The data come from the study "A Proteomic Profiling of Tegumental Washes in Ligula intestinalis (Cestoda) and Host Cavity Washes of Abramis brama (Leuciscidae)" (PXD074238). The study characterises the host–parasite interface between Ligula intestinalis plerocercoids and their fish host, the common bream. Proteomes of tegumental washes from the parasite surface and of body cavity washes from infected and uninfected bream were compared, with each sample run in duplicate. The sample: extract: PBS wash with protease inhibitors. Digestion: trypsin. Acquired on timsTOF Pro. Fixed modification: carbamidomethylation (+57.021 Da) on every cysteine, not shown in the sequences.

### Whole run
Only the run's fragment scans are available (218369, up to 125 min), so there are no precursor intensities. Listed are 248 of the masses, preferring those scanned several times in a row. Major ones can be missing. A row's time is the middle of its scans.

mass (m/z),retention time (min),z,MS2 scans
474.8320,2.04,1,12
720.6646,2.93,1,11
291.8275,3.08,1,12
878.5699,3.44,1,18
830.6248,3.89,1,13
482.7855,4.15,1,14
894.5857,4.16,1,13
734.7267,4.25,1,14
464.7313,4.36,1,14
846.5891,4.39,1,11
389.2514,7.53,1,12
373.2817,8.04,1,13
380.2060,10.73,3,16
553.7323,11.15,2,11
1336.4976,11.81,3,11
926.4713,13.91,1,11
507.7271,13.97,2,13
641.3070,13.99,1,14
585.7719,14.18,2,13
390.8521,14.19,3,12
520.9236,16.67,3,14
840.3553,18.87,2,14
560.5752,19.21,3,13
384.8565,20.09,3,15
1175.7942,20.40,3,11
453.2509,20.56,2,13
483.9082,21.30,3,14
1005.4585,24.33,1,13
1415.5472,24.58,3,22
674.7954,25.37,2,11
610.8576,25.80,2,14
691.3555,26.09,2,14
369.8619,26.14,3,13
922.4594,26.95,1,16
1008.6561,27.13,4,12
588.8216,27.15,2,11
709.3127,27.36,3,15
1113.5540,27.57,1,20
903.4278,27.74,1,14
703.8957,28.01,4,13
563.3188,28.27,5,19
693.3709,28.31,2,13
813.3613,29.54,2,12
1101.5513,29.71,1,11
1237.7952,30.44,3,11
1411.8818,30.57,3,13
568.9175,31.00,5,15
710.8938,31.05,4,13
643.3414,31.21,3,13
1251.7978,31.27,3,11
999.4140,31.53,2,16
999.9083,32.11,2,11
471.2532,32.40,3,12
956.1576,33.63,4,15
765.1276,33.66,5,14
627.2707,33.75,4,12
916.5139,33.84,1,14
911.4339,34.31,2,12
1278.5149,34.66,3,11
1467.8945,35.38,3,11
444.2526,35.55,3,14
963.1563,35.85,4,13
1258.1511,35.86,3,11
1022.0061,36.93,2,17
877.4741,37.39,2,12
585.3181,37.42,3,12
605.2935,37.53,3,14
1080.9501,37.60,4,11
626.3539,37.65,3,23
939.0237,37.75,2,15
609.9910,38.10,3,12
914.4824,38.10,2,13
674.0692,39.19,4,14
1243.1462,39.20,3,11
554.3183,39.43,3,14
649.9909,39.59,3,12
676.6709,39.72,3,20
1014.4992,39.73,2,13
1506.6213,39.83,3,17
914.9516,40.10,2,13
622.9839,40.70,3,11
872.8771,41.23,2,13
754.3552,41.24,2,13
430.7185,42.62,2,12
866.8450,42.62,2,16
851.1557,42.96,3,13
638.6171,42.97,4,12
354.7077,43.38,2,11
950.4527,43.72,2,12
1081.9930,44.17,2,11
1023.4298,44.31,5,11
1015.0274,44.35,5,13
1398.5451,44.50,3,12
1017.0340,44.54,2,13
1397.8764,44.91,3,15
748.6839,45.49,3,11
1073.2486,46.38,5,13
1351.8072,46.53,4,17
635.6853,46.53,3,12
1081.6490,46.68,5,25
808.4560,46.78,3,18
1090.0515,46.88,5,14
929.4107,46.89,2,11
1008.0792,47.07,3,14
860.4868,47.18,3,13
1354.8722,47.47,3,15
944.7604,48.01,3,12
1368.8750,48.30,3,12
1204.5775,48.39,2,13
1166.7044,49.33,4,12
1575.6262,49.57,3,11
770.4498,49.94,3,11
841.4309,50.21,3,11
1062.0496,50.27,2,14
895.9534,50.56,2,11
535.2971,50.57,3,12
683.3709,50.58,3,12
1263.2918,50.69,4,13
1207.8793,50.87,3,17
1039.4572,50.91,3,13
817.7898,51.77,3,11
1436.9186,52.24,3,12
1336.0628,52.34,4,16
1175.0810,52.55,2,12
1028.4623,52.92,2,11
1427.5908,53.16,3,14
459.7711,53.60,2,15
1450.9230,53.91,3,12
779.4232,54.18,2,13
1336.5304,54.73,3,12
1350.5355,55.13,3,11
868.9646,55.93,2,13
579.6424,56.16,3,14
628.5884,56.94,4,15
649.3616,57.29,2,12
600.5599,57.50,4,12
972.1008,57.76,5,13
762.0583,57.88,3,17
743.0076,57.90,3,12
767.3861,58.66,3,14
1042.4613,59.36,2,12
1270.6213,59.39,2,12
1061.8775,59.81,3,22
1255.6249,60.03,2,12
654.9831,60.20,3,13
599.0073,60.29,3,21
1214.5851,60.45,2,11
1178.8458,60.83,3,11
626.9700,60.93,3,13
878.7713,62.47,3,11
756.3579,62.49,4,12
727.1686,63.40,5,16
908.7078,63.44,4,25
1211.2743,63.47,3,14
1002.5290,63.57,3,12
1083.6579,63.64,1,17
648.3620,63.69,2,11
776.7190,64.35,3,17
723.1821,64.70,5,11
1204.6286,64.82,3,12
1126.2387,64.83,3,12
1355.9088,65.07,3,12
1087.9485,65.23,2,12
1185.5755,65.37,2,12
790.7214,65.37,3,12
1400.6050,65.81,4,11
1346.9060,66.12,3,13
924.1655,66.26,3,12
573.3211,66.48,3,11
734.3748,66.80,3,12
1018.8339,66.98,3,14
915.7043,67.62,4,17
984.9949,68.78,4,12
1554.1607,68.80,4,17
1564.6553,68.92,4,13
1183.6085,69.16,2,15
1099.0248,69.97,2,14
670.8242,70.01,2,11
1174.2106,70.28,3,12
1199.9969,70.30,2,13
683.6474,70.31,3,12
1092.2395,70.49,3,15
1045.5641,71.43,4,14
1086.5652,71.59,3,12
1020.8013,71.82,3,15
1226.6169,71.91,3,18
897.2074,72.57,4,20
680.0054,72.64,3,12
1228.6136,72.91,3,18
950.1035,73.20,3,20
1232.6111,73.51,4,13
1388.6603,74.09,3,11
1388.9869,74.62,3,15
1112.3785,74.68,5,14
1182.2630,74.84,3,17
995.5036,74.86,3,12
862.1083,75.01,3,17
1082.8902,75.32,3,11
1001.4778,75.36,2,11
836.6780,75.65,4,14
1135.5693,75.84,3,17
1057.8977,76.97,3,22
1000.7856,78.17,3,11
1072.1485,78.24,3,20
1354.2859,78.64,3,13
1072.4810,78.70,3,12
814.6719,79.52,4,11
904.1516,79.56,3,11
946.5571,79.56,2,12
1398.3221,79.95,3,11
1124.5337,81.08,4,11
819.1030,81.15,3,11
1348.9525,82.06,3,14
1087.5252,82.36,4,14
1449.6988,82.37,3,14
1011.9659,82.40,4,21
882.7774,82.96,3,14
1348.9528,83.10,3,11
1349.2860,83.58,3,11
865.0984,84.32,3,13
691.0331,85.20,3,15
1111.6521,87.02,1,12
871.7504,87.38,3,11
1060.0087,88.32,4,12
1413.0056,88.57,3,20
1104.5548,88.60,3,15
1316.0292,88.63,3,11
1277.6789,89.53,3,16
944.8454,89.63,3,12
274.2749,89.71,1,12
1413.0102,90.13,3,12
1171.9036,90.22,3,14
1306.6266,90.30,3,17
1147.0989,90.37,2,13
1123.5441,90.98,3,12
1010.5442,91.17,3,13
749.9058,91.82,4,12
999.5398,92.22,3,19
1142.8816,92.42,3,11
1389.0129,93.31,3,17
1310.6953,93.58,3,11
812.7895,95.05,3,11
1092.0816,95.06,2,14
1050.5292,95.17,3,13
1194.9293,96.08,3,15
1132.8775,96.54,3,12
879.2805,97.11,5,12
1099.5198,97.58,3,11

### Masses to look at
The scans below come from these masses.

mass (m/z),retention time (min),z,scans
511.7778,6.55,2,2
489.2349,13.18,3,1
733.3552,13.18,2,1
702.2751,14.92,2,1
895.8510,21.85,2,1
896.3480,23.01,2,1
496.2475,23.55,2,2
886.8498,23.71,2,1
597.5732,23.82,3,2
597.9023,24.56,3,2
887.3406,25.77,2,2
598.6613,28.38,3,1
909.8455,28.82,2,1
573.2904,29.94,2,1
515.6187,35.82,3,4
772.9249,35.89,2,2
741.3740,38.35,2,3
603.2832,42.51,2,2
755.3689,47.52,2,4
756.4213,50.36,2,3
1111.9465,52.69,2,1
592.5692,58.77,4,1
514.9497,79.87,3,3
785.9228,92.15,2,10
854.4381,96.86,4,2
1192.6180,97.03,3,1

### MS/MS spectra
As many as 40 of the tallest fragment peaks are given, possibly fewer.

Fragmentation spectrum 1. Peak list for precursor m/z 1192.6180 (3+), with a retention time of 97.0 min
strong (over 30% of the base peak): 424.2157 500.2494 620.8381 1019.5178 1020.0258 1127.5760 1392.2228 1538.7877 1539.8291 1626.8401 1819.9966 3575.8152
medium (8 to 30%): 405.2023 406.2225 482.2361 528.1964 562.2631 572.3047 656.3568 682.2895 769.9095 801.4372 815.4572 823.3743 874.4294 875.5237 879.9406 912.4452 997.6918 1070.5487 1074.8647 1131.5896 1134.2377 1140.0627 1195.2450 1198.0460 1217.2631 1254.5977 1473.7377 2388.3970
Peak assignments:
y3+: 424.2157
PIAMS internal: 500.2494
y13++: 769.9095
b7+: 801.4372
y18++: 1019.5178
y18++ M+1: 1020.0258
b9+: 1127.5760
y13+: 1538.7877
b16+: 1819.9966
Top hit: SPVLQYLYYLAQVPIAMSPLSNNSLFLEYNK (prob. 60%)

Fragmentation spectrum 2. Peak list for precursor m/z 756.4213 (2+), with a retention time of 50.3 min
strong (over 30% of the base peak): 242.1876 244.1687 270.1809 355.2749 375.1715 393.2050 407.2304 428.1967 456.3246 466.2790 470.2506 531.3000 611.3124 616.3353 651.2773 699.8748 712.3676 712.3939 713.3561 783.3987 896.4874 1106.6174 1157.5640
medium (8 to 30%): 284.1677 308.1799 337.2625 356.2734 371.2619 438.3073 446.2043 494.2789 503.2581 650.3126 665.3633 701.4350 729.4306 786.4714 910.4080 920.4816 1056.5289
Peak assignments:
b2+: 242.1876
y2+: 244.1687
b3-H2O+: 337.2625
b3+: 355.2749
LTC internal: 375.1715
y3+: 407.2304
b4-H2O+: 438.3073
TCLA internal: 446.2043
b4+: 456.3246
y5+: 611.3124
y12++: 699.8748
a6+: 701.4350
y6+: 712.3676
b6-NH3+: 712.3939
b6+: 729.4306
y7+: 783.3987
y8+: 896.4874
y9+: 1056.5289
y10+: 1157.5640
Top hit: LKLTCLATGFYPK (prob. 99%)

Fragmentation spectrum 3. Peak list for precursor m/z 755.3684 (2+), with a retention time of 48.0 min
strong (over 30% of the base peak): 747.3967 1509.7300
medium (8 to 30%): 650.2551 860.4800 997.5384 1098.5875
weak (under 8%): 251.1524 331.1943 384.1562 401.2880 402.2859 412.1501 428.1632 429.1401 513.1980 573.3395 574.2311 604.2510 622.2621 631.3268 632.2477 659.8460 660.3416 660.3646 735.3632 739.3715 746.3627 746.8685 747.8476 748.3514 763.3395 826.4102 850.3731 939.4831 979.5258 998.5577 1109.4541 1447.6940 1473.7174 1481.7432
Peak assignments:
a3+: 384.1562
y3+: 401.2880
b3+: 412.1501
b4+: 513.1980
y5+: 573.3395
a5+: 622.2621
y11++: 631.3268
b5-H2O+: 632.2477
b5+: 650.2551
y12++: 659.8460
y12++ M+1: 660.3416
y6+: 660.3646
parent-H2O++: 746.3627
parent-H2O++ M+1: 746.8685
y7+: 747.3967
b6+: 763.3395
b7+: 850.3731
y8+: 860.4800
y9-H2O+: 979.5258
y9+: 997.5384
y10+: 1098.5875
b10+: 1109.4541
parent+: 1509.7300
Top hit: [+27.9949]-YGYTHLSSGDLLR (prob. 90%)

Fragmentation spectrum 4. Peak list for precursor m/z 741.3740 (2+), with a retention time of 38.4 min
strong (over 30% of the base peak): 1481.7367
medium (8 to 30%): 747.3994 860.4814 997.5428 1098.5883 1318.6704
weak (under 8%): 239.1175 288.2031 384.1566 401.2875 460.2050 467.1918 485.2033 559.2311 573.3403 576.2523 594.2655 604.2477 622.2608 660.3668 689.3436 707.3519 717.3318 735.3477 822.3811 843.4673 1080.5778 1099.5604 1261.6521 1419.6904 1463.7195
Compared with scan 3, the neutral mass is about 27.99 Da lighter. The peaks in common include scan 3's y3+, y5+, y6+, y7+, y8+, y9+ and y10+. Moved by the same mass: that scan's b3+ to 384.1566, b4+ to 485.2033, b5+ to 622.2608, b6+ to 735.3477, b7+ to 822.3811.
Peak assignments:
y2+: 288.2031
b3+: 384.1566
y3+: 401.2875
b4-H2O+: 467.1918
b4+: 485.2033
y5+: 573.3403
a5+: 594.2655
b5-H2O+: 604.2477
b5+: 622.2608
y6+: 660.3668
a6+: 707.3519
b6-H2O+: 717.3318
b6+: 735.3477
y7+: 747.3994
b7+: 822.3811
y8-NH3+: 843.4673
y8+: 860.4814
y9+: 997.5428
y10-H2O+: 1080.5778
y10+: 1098.5883
y11+: 1261.6521
y12+: 1318.6704
parent+: 1481.7367
Top hit: YGYTHLSSGDLLR (prob. 99%)

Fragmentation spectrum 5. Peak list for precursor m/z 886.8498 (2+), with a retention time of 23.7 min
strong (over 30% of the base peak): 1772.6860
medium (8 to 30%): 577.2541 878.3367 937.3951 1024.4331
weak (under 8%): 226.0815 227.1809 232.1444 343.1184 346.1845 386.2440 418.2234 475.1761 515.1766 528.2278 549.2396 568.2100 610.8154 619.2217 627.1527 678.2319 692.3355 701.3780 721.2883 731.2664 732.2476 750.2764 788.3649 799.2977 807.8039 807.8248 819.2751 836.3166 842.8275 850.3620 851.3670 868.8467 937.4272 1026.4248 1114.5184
Peak assignments:
y2+: 232.1444
b4+: 343.1184
y3+: 346.1845
b6-H2O+: 568.2100
y5+: 577.2541
b7-H2O+: 731.2664
b7-NH3+: 732.2476
y14-NH3++: 799.2977
y14++: 807.8248
b8-NH3+: 819.2751
b8+: 836.3166
y15-NH3++: 842.8275
y7+: 850.3620
parent-NH3++: 878.3367
y8+: 937.3951
y9+: 1024.4331
Top hit: ASSD[-18.0106]DQYSSCLCANGR (prob. 15%) / ASSDD[-18.0106]QYSSCLCANGR (prob. 10%) / ASS[-18.0106]DDQYSSCLCANGR (prob. 5%)

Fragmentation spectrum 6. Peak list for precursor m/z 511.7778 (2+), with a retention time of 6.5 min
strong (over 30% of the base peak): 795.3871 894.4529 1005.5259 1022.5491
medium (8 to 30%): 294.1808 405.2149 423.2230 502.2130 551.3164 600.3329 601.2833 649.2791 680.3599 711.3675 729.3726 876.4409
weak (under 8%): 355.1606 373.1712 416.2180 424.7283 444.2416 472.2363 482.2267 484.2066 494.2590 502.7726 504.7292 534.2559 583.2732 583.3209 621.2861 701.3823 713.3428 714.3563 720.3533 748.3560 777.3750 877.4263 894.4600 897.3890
Peak assignments:
y2+: 294.1808
DEK-H2O internal: 355.1606
DEK internal: 373.1712
y3-H2O+: 405.2149
y3+: 423.2230
a4+: 444.2416
b4+: 472.2363
DEKE internal: 502.2130
parent-H2O++: 502.7726
EKEF internal: 534.2559
y4+: 551.3164
b5+: 600.3329
y5+: 680.3599
a6+: 701.3823
b6-H2O+: 711.3675
b6+: 729.3726
y6-H2O+: 777.3750
y6+: 795.3871
b7+: 876.4409
y7-NH3+: 877.4263
y7+: 894.4600
parent+: 1022.5491
Top hit: KVDEKEFK (prob. 99%)

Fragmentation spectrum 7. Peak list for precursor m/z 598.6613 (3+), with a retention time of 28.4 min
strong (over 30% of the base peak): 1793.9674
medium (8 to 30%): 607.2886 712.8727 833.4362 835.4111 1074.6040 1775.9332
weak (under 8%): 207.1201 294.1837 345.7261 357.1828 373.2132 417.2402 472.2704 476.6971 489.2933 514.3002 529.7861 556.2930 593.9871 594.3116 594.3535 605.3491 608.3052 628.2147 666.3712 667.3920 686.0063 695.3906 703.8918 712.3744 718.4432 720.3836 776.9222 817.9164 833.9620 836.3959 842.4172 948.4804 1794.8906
Peak assignments:
b10++: 594.3535
b5+: 605.3491
y6+: 607.2886
b12++: 666.3712
y13++: 712.3744
y13++ M+1: 712.8727
b6+: 718.4432
y7+: 720.3836
y15++: 833.4362
y8+: 835.4111
y9+: 948.4804
b9+: 1074.6040
parent+: 1793.9674
Top hit: KNKPHIQLDIGSGQMK (prob. 99%)

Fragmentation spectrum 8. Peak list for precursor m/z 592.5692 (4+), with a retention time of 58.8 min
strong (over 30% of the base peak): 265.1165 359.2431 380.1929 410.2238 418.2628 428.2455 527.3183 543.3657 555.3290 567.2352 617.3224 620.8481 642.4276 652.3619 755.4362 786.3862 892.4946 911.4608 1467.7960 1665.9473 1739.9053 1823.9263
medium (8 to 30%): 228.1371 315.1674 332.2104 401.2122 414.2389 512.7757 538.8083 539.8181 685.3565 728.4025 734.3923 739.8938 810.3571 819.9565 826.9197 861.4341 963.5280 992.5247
Peak assignments:
y4+: 418.2628
b5+: 428.2455
b6+: 527.3183
y10++: 538.8083
y13++: 734.3923
y7+: 755.4362
y15++: 826.9197
y16-H2O++: 861.4341
y8+: 892.4946
y9+: 963.5280
y13+: 1467.7960
y16+: 1739.9053
y17-NH3+: 1823.9263
Top hit: ISVAGVTSANVEYLAHAIH[+15.9949]AVTK (prob. 15%) / ISVAGVTSANVEYLAH[+15.9949]AIHAVTK (prob. 15%)

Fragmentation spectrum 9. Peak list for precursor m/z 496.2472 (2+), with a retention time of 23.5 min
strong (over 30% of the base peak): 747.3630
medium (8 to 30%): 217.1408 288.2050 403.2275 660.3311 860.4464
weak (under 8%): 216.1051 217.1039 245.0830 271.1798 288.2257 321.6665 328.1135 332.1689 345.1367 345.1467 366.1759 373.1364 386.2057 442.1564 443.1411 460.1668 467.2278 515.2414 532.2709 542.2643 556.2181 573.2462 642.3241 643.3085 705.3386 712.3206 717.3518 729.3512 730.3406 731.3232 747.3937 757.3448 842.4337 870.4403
Peak assignments:
a2+: 217.1408
y2-NH3+: 271.1798
y2+: 288.2050
y5-H2O++: 321.6665
b3+: 332.1689
QED internal: 373.1364
y3-NH3+: 386.2057
y3+: 403.2275
SQED internal: 460.1668
y4-NH3+: 515.2414
y4+: 532.2709
y5-H2O+: 642.3241
y5-NH3+: 643.3085
y5+: 660.3311
y6-H2O+: 729.3512
y6-NH3+: 730.3406
y6+: 747.3630
y7-H2O+: 842.4337
y7+: 860.4464
Top hit: MISQEDIR (prob. 99%)

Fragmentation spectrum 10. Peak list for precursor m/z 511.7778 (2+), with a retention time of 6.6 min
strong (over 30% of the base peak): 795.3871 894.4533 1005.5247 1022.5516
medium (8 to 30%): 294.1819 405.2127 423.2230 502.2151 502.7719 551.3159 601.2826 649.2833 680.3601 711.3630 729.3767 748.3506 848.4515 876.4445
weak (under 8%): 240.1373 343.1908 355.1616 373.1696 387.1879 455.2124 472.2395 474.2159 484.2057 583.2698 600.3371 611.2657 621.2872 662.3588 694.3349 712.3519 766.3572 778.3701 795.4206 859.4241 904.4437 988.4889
The same precursor as scan 6 and at about the same time. Shared peaks include scan 6's b6+, b7+, y2+, y3+, y4+, y5+, y6+ and y7+.
Peak assignments:
y2+: 294.1819
DEK-H2O internal: 355.1616
DEK internal: 373.1696
EKE internal: 387.1879
y3-H2O+: 405.2127
y3+: 423.2230
b4-NH3+: 455.2124
b4+: 472.2395
DEKE internal: 502.2151
parent-H2O++: 502.7719
y4+: 551.3159
b5+: 600.3371
y5+: 680.3601
b6-H2O+: 711.3630
b6-NH3+: 712.3519
b6+: 729.3767
y6+: 795.3871
a7+: 848.4515
b7-NH3+: 859.4241
b7+: 876.4445
y7+: 894.4533
parent+: 1022.5516
Top hit: KVDEKEFK (prob. 99%)

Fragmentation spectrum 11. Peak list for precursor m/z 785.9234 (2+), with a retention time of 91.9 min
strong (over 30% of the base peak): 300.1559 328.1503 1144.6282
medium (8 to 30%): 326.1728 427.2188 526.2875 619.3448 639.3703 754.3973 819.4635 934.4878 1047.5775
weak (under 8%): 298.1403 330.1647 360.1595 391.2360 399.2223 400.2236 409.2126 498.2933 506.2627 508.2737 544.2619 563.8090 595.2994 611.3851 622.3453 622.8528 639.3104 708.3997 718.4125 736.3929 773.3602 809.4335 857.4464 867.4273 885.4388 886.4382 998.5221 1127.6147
Peak assignments:
a3+: 300.1559
PLD internal: 326.1728
b3+: 328.1503
LDT internal: 330.1647
LDM internal: 360.1595
y3+: 391.2360
a4+: 399.2223
b4-H2O+: 409.2126
b4+: 427.2188
y4+: 506.2627
PLDTV internal: 526.2875
y10-H2O++: 563.8090
y5+: 619.3448
y11++: 622.3453
y11++ M+1: 622.8528
PLDTVL internal: 639.3703
y6+: 718.4125
y7+: 819.4635
y8+: 934.4878
y9+: 1047.5775
y10-NH3+: 1127.6147
y10+: 1144.6282
Top hit: [+27.9949]-GELVPLDTVLDMIK (prob. 85%)

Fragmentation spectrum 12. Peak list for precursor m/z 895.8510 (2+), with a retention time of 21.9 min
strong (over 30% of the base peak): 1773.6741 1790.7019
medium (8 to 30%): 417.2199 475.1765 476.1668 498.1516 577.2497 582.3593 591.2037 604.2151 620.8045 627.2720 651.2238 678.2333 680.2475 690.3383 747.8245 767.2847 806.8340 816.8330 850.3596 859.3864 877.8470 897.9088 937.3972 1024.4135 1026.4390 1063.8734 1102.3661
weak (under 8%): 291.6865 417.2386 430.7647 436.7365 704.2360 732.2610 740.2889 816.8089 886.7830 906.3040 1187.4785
Peak assignments:
y4+: 417.2199
b5+: 476.1668
y5+: 577.2497
b6+: 604.2151
y6+: 690.3383
b7+: 767.2847
y14++: 816.8330
y7+: 850.3596
y8+: 937.3972
y9+: 1024.4135
y10+: 1187.4785
parent+: 1790.7019
Top hit: ASSDDQYSSCLCANGR (prob. 99%)

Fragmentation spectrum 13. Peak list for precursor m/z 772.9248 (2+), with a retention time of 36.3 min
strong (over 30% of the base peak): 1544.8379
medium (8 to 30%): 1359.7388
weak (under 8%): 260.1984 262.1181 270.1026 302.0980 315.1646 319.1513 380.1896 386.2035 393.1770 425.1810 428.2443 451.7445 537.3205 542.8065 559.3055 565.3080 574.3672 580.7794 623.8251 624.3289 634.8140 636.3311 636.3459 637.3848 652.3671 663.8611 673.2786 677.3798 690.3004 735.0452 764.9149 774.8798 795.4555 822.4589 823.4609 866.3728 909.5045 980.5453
Peak assignments:
y2+: 260.1984
LSN internal: 315.1646
EHAS internal: 425.1810
b4+: 428.2443
y10++: 559.3055
b5+: 565.3080
y5+: 574.3672
y11++: 623.8251
b12-NH3++: 634.8140
b6+: 636.3459
y7+: 822.4589
y8+: 909.5045
y9+: 980.5453
y12+: 1359.7388
parent+: 1544.8379
Top hit: GKLEHASTFLSNLK (prob. 99%)

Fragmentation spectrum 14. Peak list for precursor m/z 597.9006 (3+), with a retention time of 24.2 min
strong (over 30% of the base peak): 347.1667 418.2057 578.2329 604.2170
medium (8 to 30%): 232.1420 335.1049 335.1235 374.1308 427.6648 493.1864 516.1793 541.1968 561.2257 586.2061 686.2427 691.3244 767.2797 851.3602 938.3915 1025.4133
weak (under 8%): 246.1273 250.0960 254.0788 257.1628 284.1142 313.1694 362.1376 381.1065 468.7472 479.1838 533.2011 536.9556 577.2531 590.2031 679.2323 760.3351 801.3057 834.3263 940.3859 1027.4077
Against scan 12, the neutral mass is about 0.99 Da heavier. The peaks in common include that scan's b6+ and b7+. Moved by the same mass: that scan's y4+ to 418.2057, y5+ to 578.2329, y6+ to 691.3244, y7+ to 851.3602, y8+ to 938.3915.
Peak assignments:
y2+: 232.1420
SSC internal: 335.1049
y3+: 347.1667
y4+: 418.2057
y5+: 578.2329
b6-H2O+: 586.2061
b6+: 604.2170
y6+: 691.3244
b7+: 767.2797
y7-NH3+: 834.3263
y7+: 851.3602
y8+: 938.3915
y9+: 1025.4133
Top hit: ASSDDQYSSCLCAN[+0.9840]GR (prob. 99%)

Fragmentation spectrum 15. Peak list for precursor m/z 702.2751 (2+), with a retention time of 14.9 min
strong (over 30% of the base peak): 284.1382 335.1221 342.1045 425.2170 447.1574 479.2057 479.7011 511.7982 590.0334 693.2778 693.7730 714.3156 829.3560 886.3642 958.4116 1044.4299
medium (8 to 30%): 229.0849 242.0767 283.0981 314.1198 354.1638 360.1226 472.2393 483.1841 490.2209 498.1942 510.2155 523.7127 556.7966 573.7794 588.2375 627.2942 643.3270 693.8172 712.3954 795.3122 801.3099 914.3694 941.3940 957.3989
Peak assignments:
b2+: 229.0849
b3+: 360.1226
b4+: 447.1574
y9++: 479.2057
SHEE internal: 483.1841
y4+: 490.2209
y11++: 588.2375
y5+: 627.2942
parent-H2O++: 693.2778
parent-NH3++: 693.7730
y6+: 714.3156
y7+: 829.3560
y8+: 886.3642
y9+: 957.3989
y10+: 1044.4299
Top hit: [+27.9949]-EAMSAGDSHEEGR (prob. 60%)

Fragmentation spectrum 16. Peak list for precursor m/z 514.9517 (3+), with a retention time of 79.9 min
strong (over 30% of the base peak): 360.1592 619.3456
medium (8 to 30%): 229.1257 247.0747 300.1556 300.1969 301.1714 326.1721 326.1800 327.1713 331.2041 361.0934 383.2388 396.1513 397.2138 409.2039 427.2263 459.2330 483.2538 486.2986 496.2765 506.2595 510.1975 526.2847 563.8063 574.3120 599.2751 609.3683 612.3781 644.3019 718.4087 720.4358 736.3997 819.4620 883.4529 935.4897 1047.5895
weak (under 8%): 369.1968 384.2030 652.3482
Relative to scan 11, the neutral mass is about 28.00 Da lighter. Shared peaks include scan 11's y4+, y5+, y6+, y7+ and y9+. Moved by the same mass: that scan's b3+ to 300.1556.
Peak assignments:
b3+: 300.1556
y5-H2O++: 301.1714
PLD internal: 326.1721
LDM internal: 360.1592
y8-NH3++: 459.2330
b5+: 496.2765
y4+: 506.2595
PLDTV internal: 526.2847
y10-H2O++: 563.8063
b6+: 609.3683
y5+: 619.3456
y6+: 718.4087
y7+: 819.4620
y9+: 1047.5895
Top hit: GELVPLDTVLDMIK (prob. 99%)

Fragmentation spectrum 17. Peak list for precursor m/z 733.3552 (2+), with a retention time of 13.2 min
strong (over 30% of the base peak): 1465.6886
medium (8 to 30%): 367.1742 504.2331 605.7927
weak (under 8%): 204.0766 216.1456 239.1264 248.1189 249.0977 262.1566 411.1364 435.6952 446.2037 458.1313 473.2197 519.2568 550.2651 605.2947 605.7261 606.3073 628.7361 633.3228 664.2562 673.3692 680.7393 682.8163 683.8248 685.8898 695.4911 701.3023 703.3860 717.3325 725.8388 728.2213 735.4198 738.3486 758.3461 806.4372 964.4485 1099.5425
Peak assignments:
b3+: 367.1742
y9-NH3++: 473.2197
b4+: 504.2331
y5+: 519.2568
y10++: 550.2651
y11-H2O++: 605.2947
y11-NH3++: 605.7927
b5+: 664.2562
y12++: 682.8163
y7+: 703.3860
y10+: 1099.5425
Top hit: THQHCVLAGDTAR (prob. 65%)

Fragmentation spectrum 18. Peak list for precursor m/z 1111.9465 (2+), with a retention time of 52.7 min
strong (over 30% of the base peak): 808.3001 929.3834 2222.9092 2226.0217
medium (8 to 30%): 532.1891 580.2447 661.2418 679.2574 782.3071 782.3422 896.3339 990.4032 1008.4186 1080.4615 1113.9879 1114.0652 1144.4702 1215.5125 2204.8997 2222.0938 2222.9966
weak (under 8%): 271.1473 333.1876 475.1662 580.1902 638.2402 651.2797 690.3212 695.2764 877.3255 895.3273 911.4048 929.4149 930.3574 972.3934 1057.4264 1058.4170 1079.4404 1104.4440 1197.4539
Peak assignments:
y3+: 333.1876
b5+: 532.1891
y5+: 580.2447
b6-H2O+: 661.2418
b6+: 679.2574
y6+: 695.2764
y7+: 782.3071
b7+: 808.3001
b8-H2O+: 877.3255
b8+: 895.3273
y8+: 929.3834
b9-H2O+: 990.4032
b9+: 1008.4186
y9+: 1057.4264
b10+: 1079.4404
y10+: 1144.4702
y11+: 1215.5125
parent+: 2222.9092
Top hit: SGEEEFESLASQFSDCSSAR (prob. 99%)

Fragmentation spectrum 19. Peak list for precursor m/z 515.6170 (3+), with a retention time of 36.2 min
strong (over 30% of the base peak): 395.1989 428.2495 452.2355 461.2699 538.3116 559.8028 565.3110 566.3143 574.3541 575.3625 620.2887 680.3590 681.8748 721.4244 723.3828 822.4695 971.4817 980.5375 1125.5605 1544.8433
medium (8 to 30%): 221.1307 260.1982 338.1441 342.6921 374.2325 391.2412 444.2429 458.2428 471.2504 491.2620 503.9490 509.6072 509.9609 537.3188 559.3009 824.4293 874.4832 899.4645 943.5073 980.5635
The same neutral mass as scan 13, in a different charge state and at about the same time. Recurring here: that scan's b4+, b5+, y2+, y5+, y7+, y9+ and y10++.
Peak assignments:
y2+: 260.1982
EHA internal: 338.1441
y3+: 374.2325
b4+: 428.2495
y4-NH3+: 444.2429
y4+: 461.2699
parent-H2O+++: 509.6072
y10++: 559.3009
b5+: 565.3110
y5+: 574.3541
y12++: 680.3590
y6+: 721.4244
b7+: 723.3828
y7+: 822.4695
b8+: 824.4293
b9+: 971.4817
y9+: 980.5375
parent+: 1544.8433
Top hit: GKLEHASTFLSNLK (prob. 99%)

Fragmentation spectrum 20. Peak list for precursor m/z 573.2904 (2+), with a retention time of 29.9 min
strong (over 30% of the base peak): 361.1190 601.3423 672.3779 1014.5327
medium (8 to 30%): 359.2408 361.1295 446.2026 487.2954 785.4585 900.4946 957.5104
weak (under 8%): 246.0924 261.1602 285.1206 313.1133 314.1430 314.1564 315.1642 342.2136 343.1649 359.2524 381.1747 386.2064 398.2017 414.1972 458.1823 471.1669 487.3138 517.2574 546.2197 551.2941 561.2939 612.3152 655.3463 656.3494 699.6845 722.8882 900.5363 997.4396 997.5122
Peak assignments:
b3+: 246.0924
y3-NH3+: 342.2136
y3+: 359.2408
b4+: 361.1190
DIAN internal: 414.1972
y4+: 487.2954
y5+: 601.3423
y6-NH3+: 655.3463
y6+: 672.3779
y7+: 785.4585
y8+: 900.4946
y9+: 957.5104
y10-NH3+: 997.5122
y10+: 1014.5327
Top hit: MGGDIANQALR (prob. 99%)

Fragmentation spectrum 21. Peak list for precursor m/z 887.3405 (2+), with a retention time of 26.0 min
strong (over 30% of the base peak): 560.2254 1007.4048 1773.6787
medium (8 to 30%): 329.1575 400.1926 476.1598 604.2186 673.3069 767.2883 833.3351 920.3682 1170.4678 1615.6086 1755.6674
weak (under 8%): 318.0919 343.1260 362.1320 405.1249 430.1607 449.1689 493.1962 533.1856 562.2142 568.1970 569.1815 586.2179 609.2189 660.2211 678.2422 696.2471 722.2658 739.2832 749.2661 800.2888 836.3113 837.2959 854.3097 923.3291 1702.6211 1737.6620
Compared with scan 12, the neutral mass is about 17.02 Da lighter. The peaks in common include that scan's b5+, b6+ and b7+. Shifted by that mass: scan 12's y4+ to 400.1926, y5+ to 560.2254, y6+ to 673.3069, y7+ to 833.3351, y8+ to 920.3682.
Peak assignments:
SDD internal: 318.0919
y3+: 329.1575
b4-H2O+: 343.1260
y4+: 400.1926
SSDD internal: 405.1249
b5+: 476.1598
y5+: 560.2254
b6-H2O+: 586.2179
b6+: 604.2186
y6+: 673.3069
a7+: 739.2832
b7-H2O+: 749.2661
b7+: 767.2883
y7+: 833.3351
b8-H2O+: 836.3113
b8-NH3+: 837.2959
b8+: 854.3097
y8+: 920.3682
b9-H2O+: 923.3291
y9+: 1007.4048
y10+: 1170.4678
y14+: 1615.6086
y15+: 1702.6211
parent+: 1773.6787
Top hit: ASSDDQYSSCLCAN[-17.0265]GR (prob. 70%)

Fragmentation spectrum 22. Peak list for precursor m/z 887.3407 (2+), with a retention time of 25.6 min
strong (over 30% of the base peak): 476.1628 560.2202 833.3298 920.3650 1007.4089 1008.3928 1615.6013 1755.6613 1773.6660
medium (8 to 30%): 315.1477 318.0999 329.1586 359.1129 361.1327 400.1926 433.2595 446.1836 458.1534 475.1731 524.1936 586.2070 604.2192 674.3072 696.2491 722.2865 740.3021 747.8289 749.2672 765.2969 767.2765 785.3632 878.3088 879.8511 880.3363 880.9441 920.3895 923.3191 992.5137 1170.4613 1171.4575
Compared with scan 12, this peptide measures about 17.02 Da lighter. Shared peaks include that scan's b5+, b6+ and b7+. Shifted by that mass: that scan's y4+ to 400.1926, y5+ to 560.2202, y7+ to 833.3298, y8+ to 920.3650, y9+ to 1007.4089.
Peak assignments:
y3+: 329.1586
b4+: 361.1327
y4+: 400.1926
b5-H2O+: 458.1534
b5+: 476.1628
y5+: 560.2202
b6-H2O+: 586.2070
b6+: 604.2192
b7-H2O+: 749.2672
b7+: 767.2765
y7+: 833.3298
y8+: 920.3650
b9-H2O+: 923.3191
y9+: 1007.4089
y10+: 1170.4613
y14+: 1615.6013
parent+: 1773.6660
Top hit: ASSDDQYSSCLCAN[-17.0265]GR (prob. 70%)

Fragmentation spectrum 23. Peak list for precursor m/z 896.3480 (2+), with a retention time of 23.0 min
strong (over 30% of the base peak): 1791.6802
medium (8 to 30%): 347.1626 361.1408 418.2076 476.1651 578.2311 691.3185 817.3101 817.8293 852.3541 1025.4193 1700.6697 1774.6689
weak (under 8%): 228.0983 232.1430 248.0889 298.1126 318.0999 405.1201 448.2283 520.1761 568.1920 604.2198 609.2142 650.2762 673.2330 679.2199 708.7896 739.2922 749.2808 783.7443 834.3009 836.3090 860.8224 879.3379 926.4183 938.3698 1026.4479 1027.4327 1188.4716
Same neutral mass as scan 14, in a different charge state. The peaks in common include that scan's b6+, y2+, y3+, y4+, y5+, y6+, y8+ and y9+.
Peak assignments:
b3-H2O+: 228.0983
y2+: 232.1430
y3+: 347.1626
b4+: 361.1408
y4+: 418.2076
b5+: 476.1651
y5+: 578.2311
b6+: 604.2198
y6+: 691.3185
b7-H2O+: 749.2808
y14++: 817.3101
b8-H2O+: 836.3090
y15++: 860.8224
y8+: 938.3698
y9+: 1025.4193
y10+: 1188.4716
parent+: 1791.6802
Top hit: ASSDDQYSSCLCAN[+0.9840]GR (prob. 98%)

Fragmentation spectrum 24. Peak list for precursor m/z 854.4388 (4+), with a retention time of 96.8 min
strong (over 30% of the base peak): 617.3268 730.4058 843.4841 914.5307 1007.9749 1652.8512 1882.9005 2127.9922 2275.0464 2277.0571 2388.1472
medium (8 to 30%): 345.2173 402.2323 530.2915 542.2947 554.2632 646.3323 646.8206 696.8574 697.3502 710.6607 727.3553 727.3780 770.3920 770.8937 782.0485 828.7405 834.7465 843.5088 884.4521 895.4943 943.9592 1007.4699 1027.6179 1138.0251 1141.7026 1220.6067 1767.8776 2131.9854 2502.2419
Peak assignments: none made
Top hit: no confident match

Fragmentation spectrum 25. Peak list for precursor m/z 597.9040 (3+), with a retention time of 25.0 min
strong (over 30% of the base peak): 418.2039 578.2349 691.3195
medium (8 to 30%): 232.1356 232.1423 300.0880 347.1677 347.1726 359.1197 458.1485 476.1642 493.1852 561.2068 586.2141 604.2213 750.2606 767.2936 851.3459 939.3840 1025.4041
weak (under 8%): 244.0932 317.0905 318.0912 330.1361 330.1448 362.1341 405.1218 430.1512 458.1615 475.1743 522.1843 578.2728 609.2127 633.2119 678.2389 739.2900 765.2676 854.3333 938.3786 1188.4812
The same neutral mass as scan 23, at another charge, but 2 min later. Shared peaks include scan 23's y2+, y3+, y4+, y5+, y6+, y8+, y9+ and y10+.
Peak assignments:
y2+: 232.1423
DQ internal: 244.0932
SDD internal: 318.0912
y3-NH3+: 330.1448
y3+: 347.1677
DDQ internal: 359.1197
y4+: 418.2039
b5-H2O+: 458.1485
b5+: 476.1642
DDQY internal: 522.1843
y5-NH3+: 561.2068
y5+: 578.2349
b6-H2O+: 586.2141
b6+: 604.2213
y6+: 691.3195
a7+: 739.2900
b7-NH3+: 750.2606
b7+: 767.2936
y7+: 851.3459
b8+: 854.3333
y8+: 938.3786
y9+: 1025.4041
y10+: 1188.4812
Top hit: ASSDDQYSSCLCAN[+0.9840]GR (prob. 99%)

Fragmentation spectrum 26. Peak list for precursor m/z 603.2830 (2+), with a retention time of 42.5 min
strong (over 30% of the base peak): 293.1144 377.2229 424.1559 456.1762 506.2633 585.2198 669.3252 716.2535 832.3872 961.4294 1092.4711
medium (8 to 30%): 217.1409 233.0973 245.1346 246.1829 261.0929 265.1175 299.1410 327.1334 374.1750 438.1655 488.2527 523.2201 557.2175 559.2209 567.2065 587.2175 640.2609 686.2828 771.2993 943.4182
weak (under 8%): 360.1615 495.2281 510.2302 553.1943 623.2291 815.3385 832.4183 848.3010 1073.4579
Peak assignments:
a2+: 217.1409
b2+: 245.1346
y2+: 246.1829
EY-CO internal: 265.1175
EY internal: 293.1144
YY-CO internal: 299.1410
YY internal: 327.1334
b3+: 374.1750
y3+: 377.2229
MEY internal: 424.1559
EYY-H2O internal: 438.1655
EYY internal: 456.1762
y4-H2O+: 488.2527
y4+: 506.2633
YEMV internal: 523.2201
EYYE internal: 585.2198
MEYY internal: 587.2175
y5+: 669.3252
y6+: 832.3872
y7-H2O+: 943.4182
y7+: 961.4294
y8+: 1092.4711
Top hit: LMEYYEMVK (prob. 99%)

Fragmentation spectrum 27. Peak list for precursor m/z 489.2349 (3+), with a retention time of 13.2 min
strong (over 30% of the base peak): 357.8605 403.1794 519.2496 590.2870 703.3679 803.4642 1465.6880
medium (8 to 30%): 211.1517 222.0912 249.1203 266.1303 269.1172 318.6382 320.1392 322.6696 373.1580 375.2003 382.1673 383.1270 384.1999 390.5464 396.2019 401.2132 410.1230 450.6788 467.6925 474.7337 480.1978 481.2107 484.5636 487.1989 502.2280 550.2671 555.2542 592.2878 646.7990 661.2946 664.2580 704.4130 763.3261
Peak assignments:
b6-H2O++: 373.1580
b6++: 382.1673
HQH internal: 403.1794
b4-NH3+: 487.1989
y5-NH3+: 502.2280
y5+: 519.2496
y10++: 550.2671
y6+: 590.2870
b5+: 664.2580
y7+: 703.3679
b6+: 763.3261
parent+: 1465.6880
Top hit: THQHCVLAGDTAR (prob. 90%)

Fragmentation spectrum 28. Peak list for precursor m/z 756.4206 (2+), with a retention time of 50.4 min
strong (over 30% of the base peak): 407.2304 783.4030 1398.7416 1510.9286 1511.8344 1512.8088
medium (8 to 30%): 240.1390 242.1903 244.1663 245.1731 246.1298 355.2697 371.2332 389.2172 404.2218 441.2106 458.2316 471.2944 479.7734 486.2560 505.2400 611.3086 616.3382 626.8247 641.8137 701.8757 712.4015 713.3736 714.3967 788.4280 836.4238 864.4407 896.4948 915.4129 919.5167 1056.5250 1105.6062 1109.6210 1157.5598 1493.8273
Same precursor as scan 2 and at about the same time. The peaks in common include that scan's b3+, y2+, y3+, y5+, y7+, y8+, y9+ and y10+.
Peak assignments:
b2+: 242.1903
y2+: 244.1663
b3+: 355.2697
y3-H2O+: 389.2172
y3+: 407.2304
b9++: 479.7734
y5+: 611.3086
b5+: 616.3382
y11-H2O++: 626.8247
b6-NH3+: 712.4015
y7+: 783.4030
y8+: 896.4948
y9+: 1056.5250
b10+: 1105.6062
y10+: 1157.5598
y12+: 1398.7416
parent+: 1511.8344
Top hit: LKLTCLATGFYPK (prob. 99%)

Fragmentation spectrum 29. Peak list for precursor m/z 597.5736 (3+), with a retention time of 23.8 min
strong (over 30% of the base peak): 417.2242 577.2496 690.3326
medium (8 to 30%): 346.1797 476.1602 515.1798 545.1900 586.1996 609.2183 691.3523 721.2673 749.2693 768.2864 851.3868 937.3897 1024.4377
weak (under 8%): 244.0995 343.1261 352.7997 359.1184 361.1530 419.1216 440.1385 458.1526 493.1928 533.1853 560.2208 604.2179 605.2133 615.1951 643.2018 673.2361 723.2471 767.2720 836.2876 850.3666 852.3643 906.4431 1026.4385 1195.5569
The same neutral mass as scan 12, in a different charge state, but 2 min later. Recurring here: that scan's b5+, b6+, b7+, y4+, y5+, y6+, y7+ and y8+.
Peak assignments:
b4-H2O+: 343.1261
y3+: 346.1797
DDQ internal: 359.1184
SCL internal: 361.1530
y4+: 417.2242
b5-H2O+: 458.1526
b5+: 476.1602
y5-NH3+: 560.2208
y5+: 577.2496
b6-H2O+: 586.1996
b6+: 604.2179
y6+: 690.3326
b7-H2O+: 749.2693
b7+: 767.2720
y7+: 850.3666
y8+: 937.3897
y9+: 1024.4377
Top hit: ASSDDQYSSCLCANGR (prob. 99%)

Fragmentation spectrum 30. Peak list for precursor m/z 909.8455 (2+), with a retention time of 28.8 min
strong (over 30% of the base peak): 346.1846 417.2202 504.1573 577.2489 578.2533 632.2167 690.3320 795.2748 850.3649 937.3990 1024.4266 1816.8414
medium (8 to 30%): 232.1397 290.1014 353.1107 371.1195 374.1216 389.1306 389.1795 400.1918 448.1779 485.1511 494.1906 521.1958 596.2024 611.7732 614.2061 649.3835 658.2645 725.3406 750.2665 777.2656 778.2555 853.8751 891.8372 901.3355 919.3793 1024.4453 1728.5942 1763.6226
Relative to scan 29, this peptide measures about 27.98 Da heavier. Shared peaks include that scan's y3+, y4+, y5+, y6+, y7+, y8+ and y9+.
Peak assignments:
y2+: 232.1397
y3+: 346.1846
b4-H2O+: 371.1195
b4+: 389.1306
y4-NH3+: 400.1918
y4+: 417.2202
DQYS internal: 494.1906
b5+: 504.1573
y5+: 577.2489
b6-H2O+: 614.2061
b6+: 632.2167
y6+: 690.3320
b7-H2O+: 777.2656
b7-NH3+: 778.2555
b7+: 795.2748
y7+: 850.3649
parent-NH3++: 901.3355
y8-H2O+: 919.3793
y8+: 937.3990
y9+: 1024.4266
Top hit: [+27.9949]-ASSDDQYSSCLCANGR (prob. 85%)

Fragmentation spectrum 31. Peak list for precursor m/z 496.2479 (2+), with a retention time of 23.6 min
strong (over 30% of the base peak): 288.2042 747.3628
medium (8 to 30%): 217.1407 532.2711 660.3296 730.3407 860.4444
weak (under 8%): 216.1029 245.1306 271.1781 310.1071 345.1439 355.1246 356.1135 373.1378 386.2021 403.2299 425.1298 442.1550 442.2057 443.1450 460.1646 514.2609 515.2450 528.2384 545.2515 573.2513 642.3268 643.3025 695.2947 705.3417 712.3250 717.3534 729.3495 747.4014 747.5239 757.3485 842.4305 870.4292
The same precursor as scan 9 and at about the same time. Shared peaks include scan 9's y2+, y3+, y4+, y5+, y6+ and y7+.
Peak assignments:
b2+: 245.1306
y2-NH3+: 271.1781
y2+: 288.2042
y3-NH3+: 386.2021
y3+: 403.2299
b4-H2O+: 442.2057
SQED internal: 460.1646
y4-H2O+: 514.2609
y4-NH3+: 515.2450
y4+: 532.2711
y5-H2O+: 642.3268
y5-NH3+: 643.3025
y5+: 660.3296
y6-H2O+: 729.3495
y6-NH3+: 730.3407
y6+: 747.3628
y7-H2O+: 842.4305
y7+: 860.4444
Top hit: MISQEDIR (prob. 99%)

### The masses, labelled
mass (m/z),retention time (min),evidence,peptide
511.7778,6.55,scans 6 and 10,KVDEKEFK
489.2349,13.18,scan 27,THQHCVLAGDTAR
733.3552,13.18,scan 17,THQHCVLAGDTAR (uncertain)
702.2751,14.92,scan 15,[+27.9949]-EAMSAGDSHEEGR (uncertain)
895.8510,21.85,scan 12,ASSDDQYSSCLCANGR
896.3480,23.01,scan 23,ASSDDQYSSCLCAN[+0.9840]GR
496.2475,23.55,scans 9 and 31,MISQEDIR
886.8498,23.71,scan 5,ASSD[-18.0106]DQYSSCLCANGR (only a guess)
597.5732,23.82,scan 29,ASSDDQYSSCLCANGR
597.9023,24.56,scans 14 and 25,ASSDDQYSSCLCAN[+0.9840]GR
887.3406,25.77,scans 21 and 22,ASSDDQYSSCLCAN[-17.0265]GR (uncertain)
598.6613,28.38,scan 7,KNKPHIQLDIGSGQMK
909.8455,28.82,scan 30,[+27.9949]-ASSDDQYSSCLCANGR
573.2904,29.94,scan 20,MGGDIANQALR
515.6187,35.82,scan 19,GKLEHASTFLSNLK
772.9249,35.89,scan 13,GKLEHASTFLSNLK
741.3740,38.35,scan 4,YGYTHLSSGDLLR
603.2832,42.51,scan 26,LMEYYEMVK
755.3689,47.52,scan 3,[+27.9949]-YGYTHLSSGDLLR
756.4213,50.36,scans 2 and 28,LKLTCLATGFYPK
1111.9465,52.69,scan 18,SGEEEFESLASQFSDCSSAR
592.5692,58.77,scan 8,ISVAGVTSANVEYLAHAIH[+15.9949]AVTK (only a guess)
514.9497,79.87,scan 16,GELVPLDTVLDMIK
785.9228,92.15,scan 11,[+27.9949]-GELVPLDTVLDMIK
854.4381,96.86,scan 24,unknown
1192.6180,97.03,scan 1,SPVLQYLYYLAQVPIAMSPLSNNSLFLEYNK (uncertain)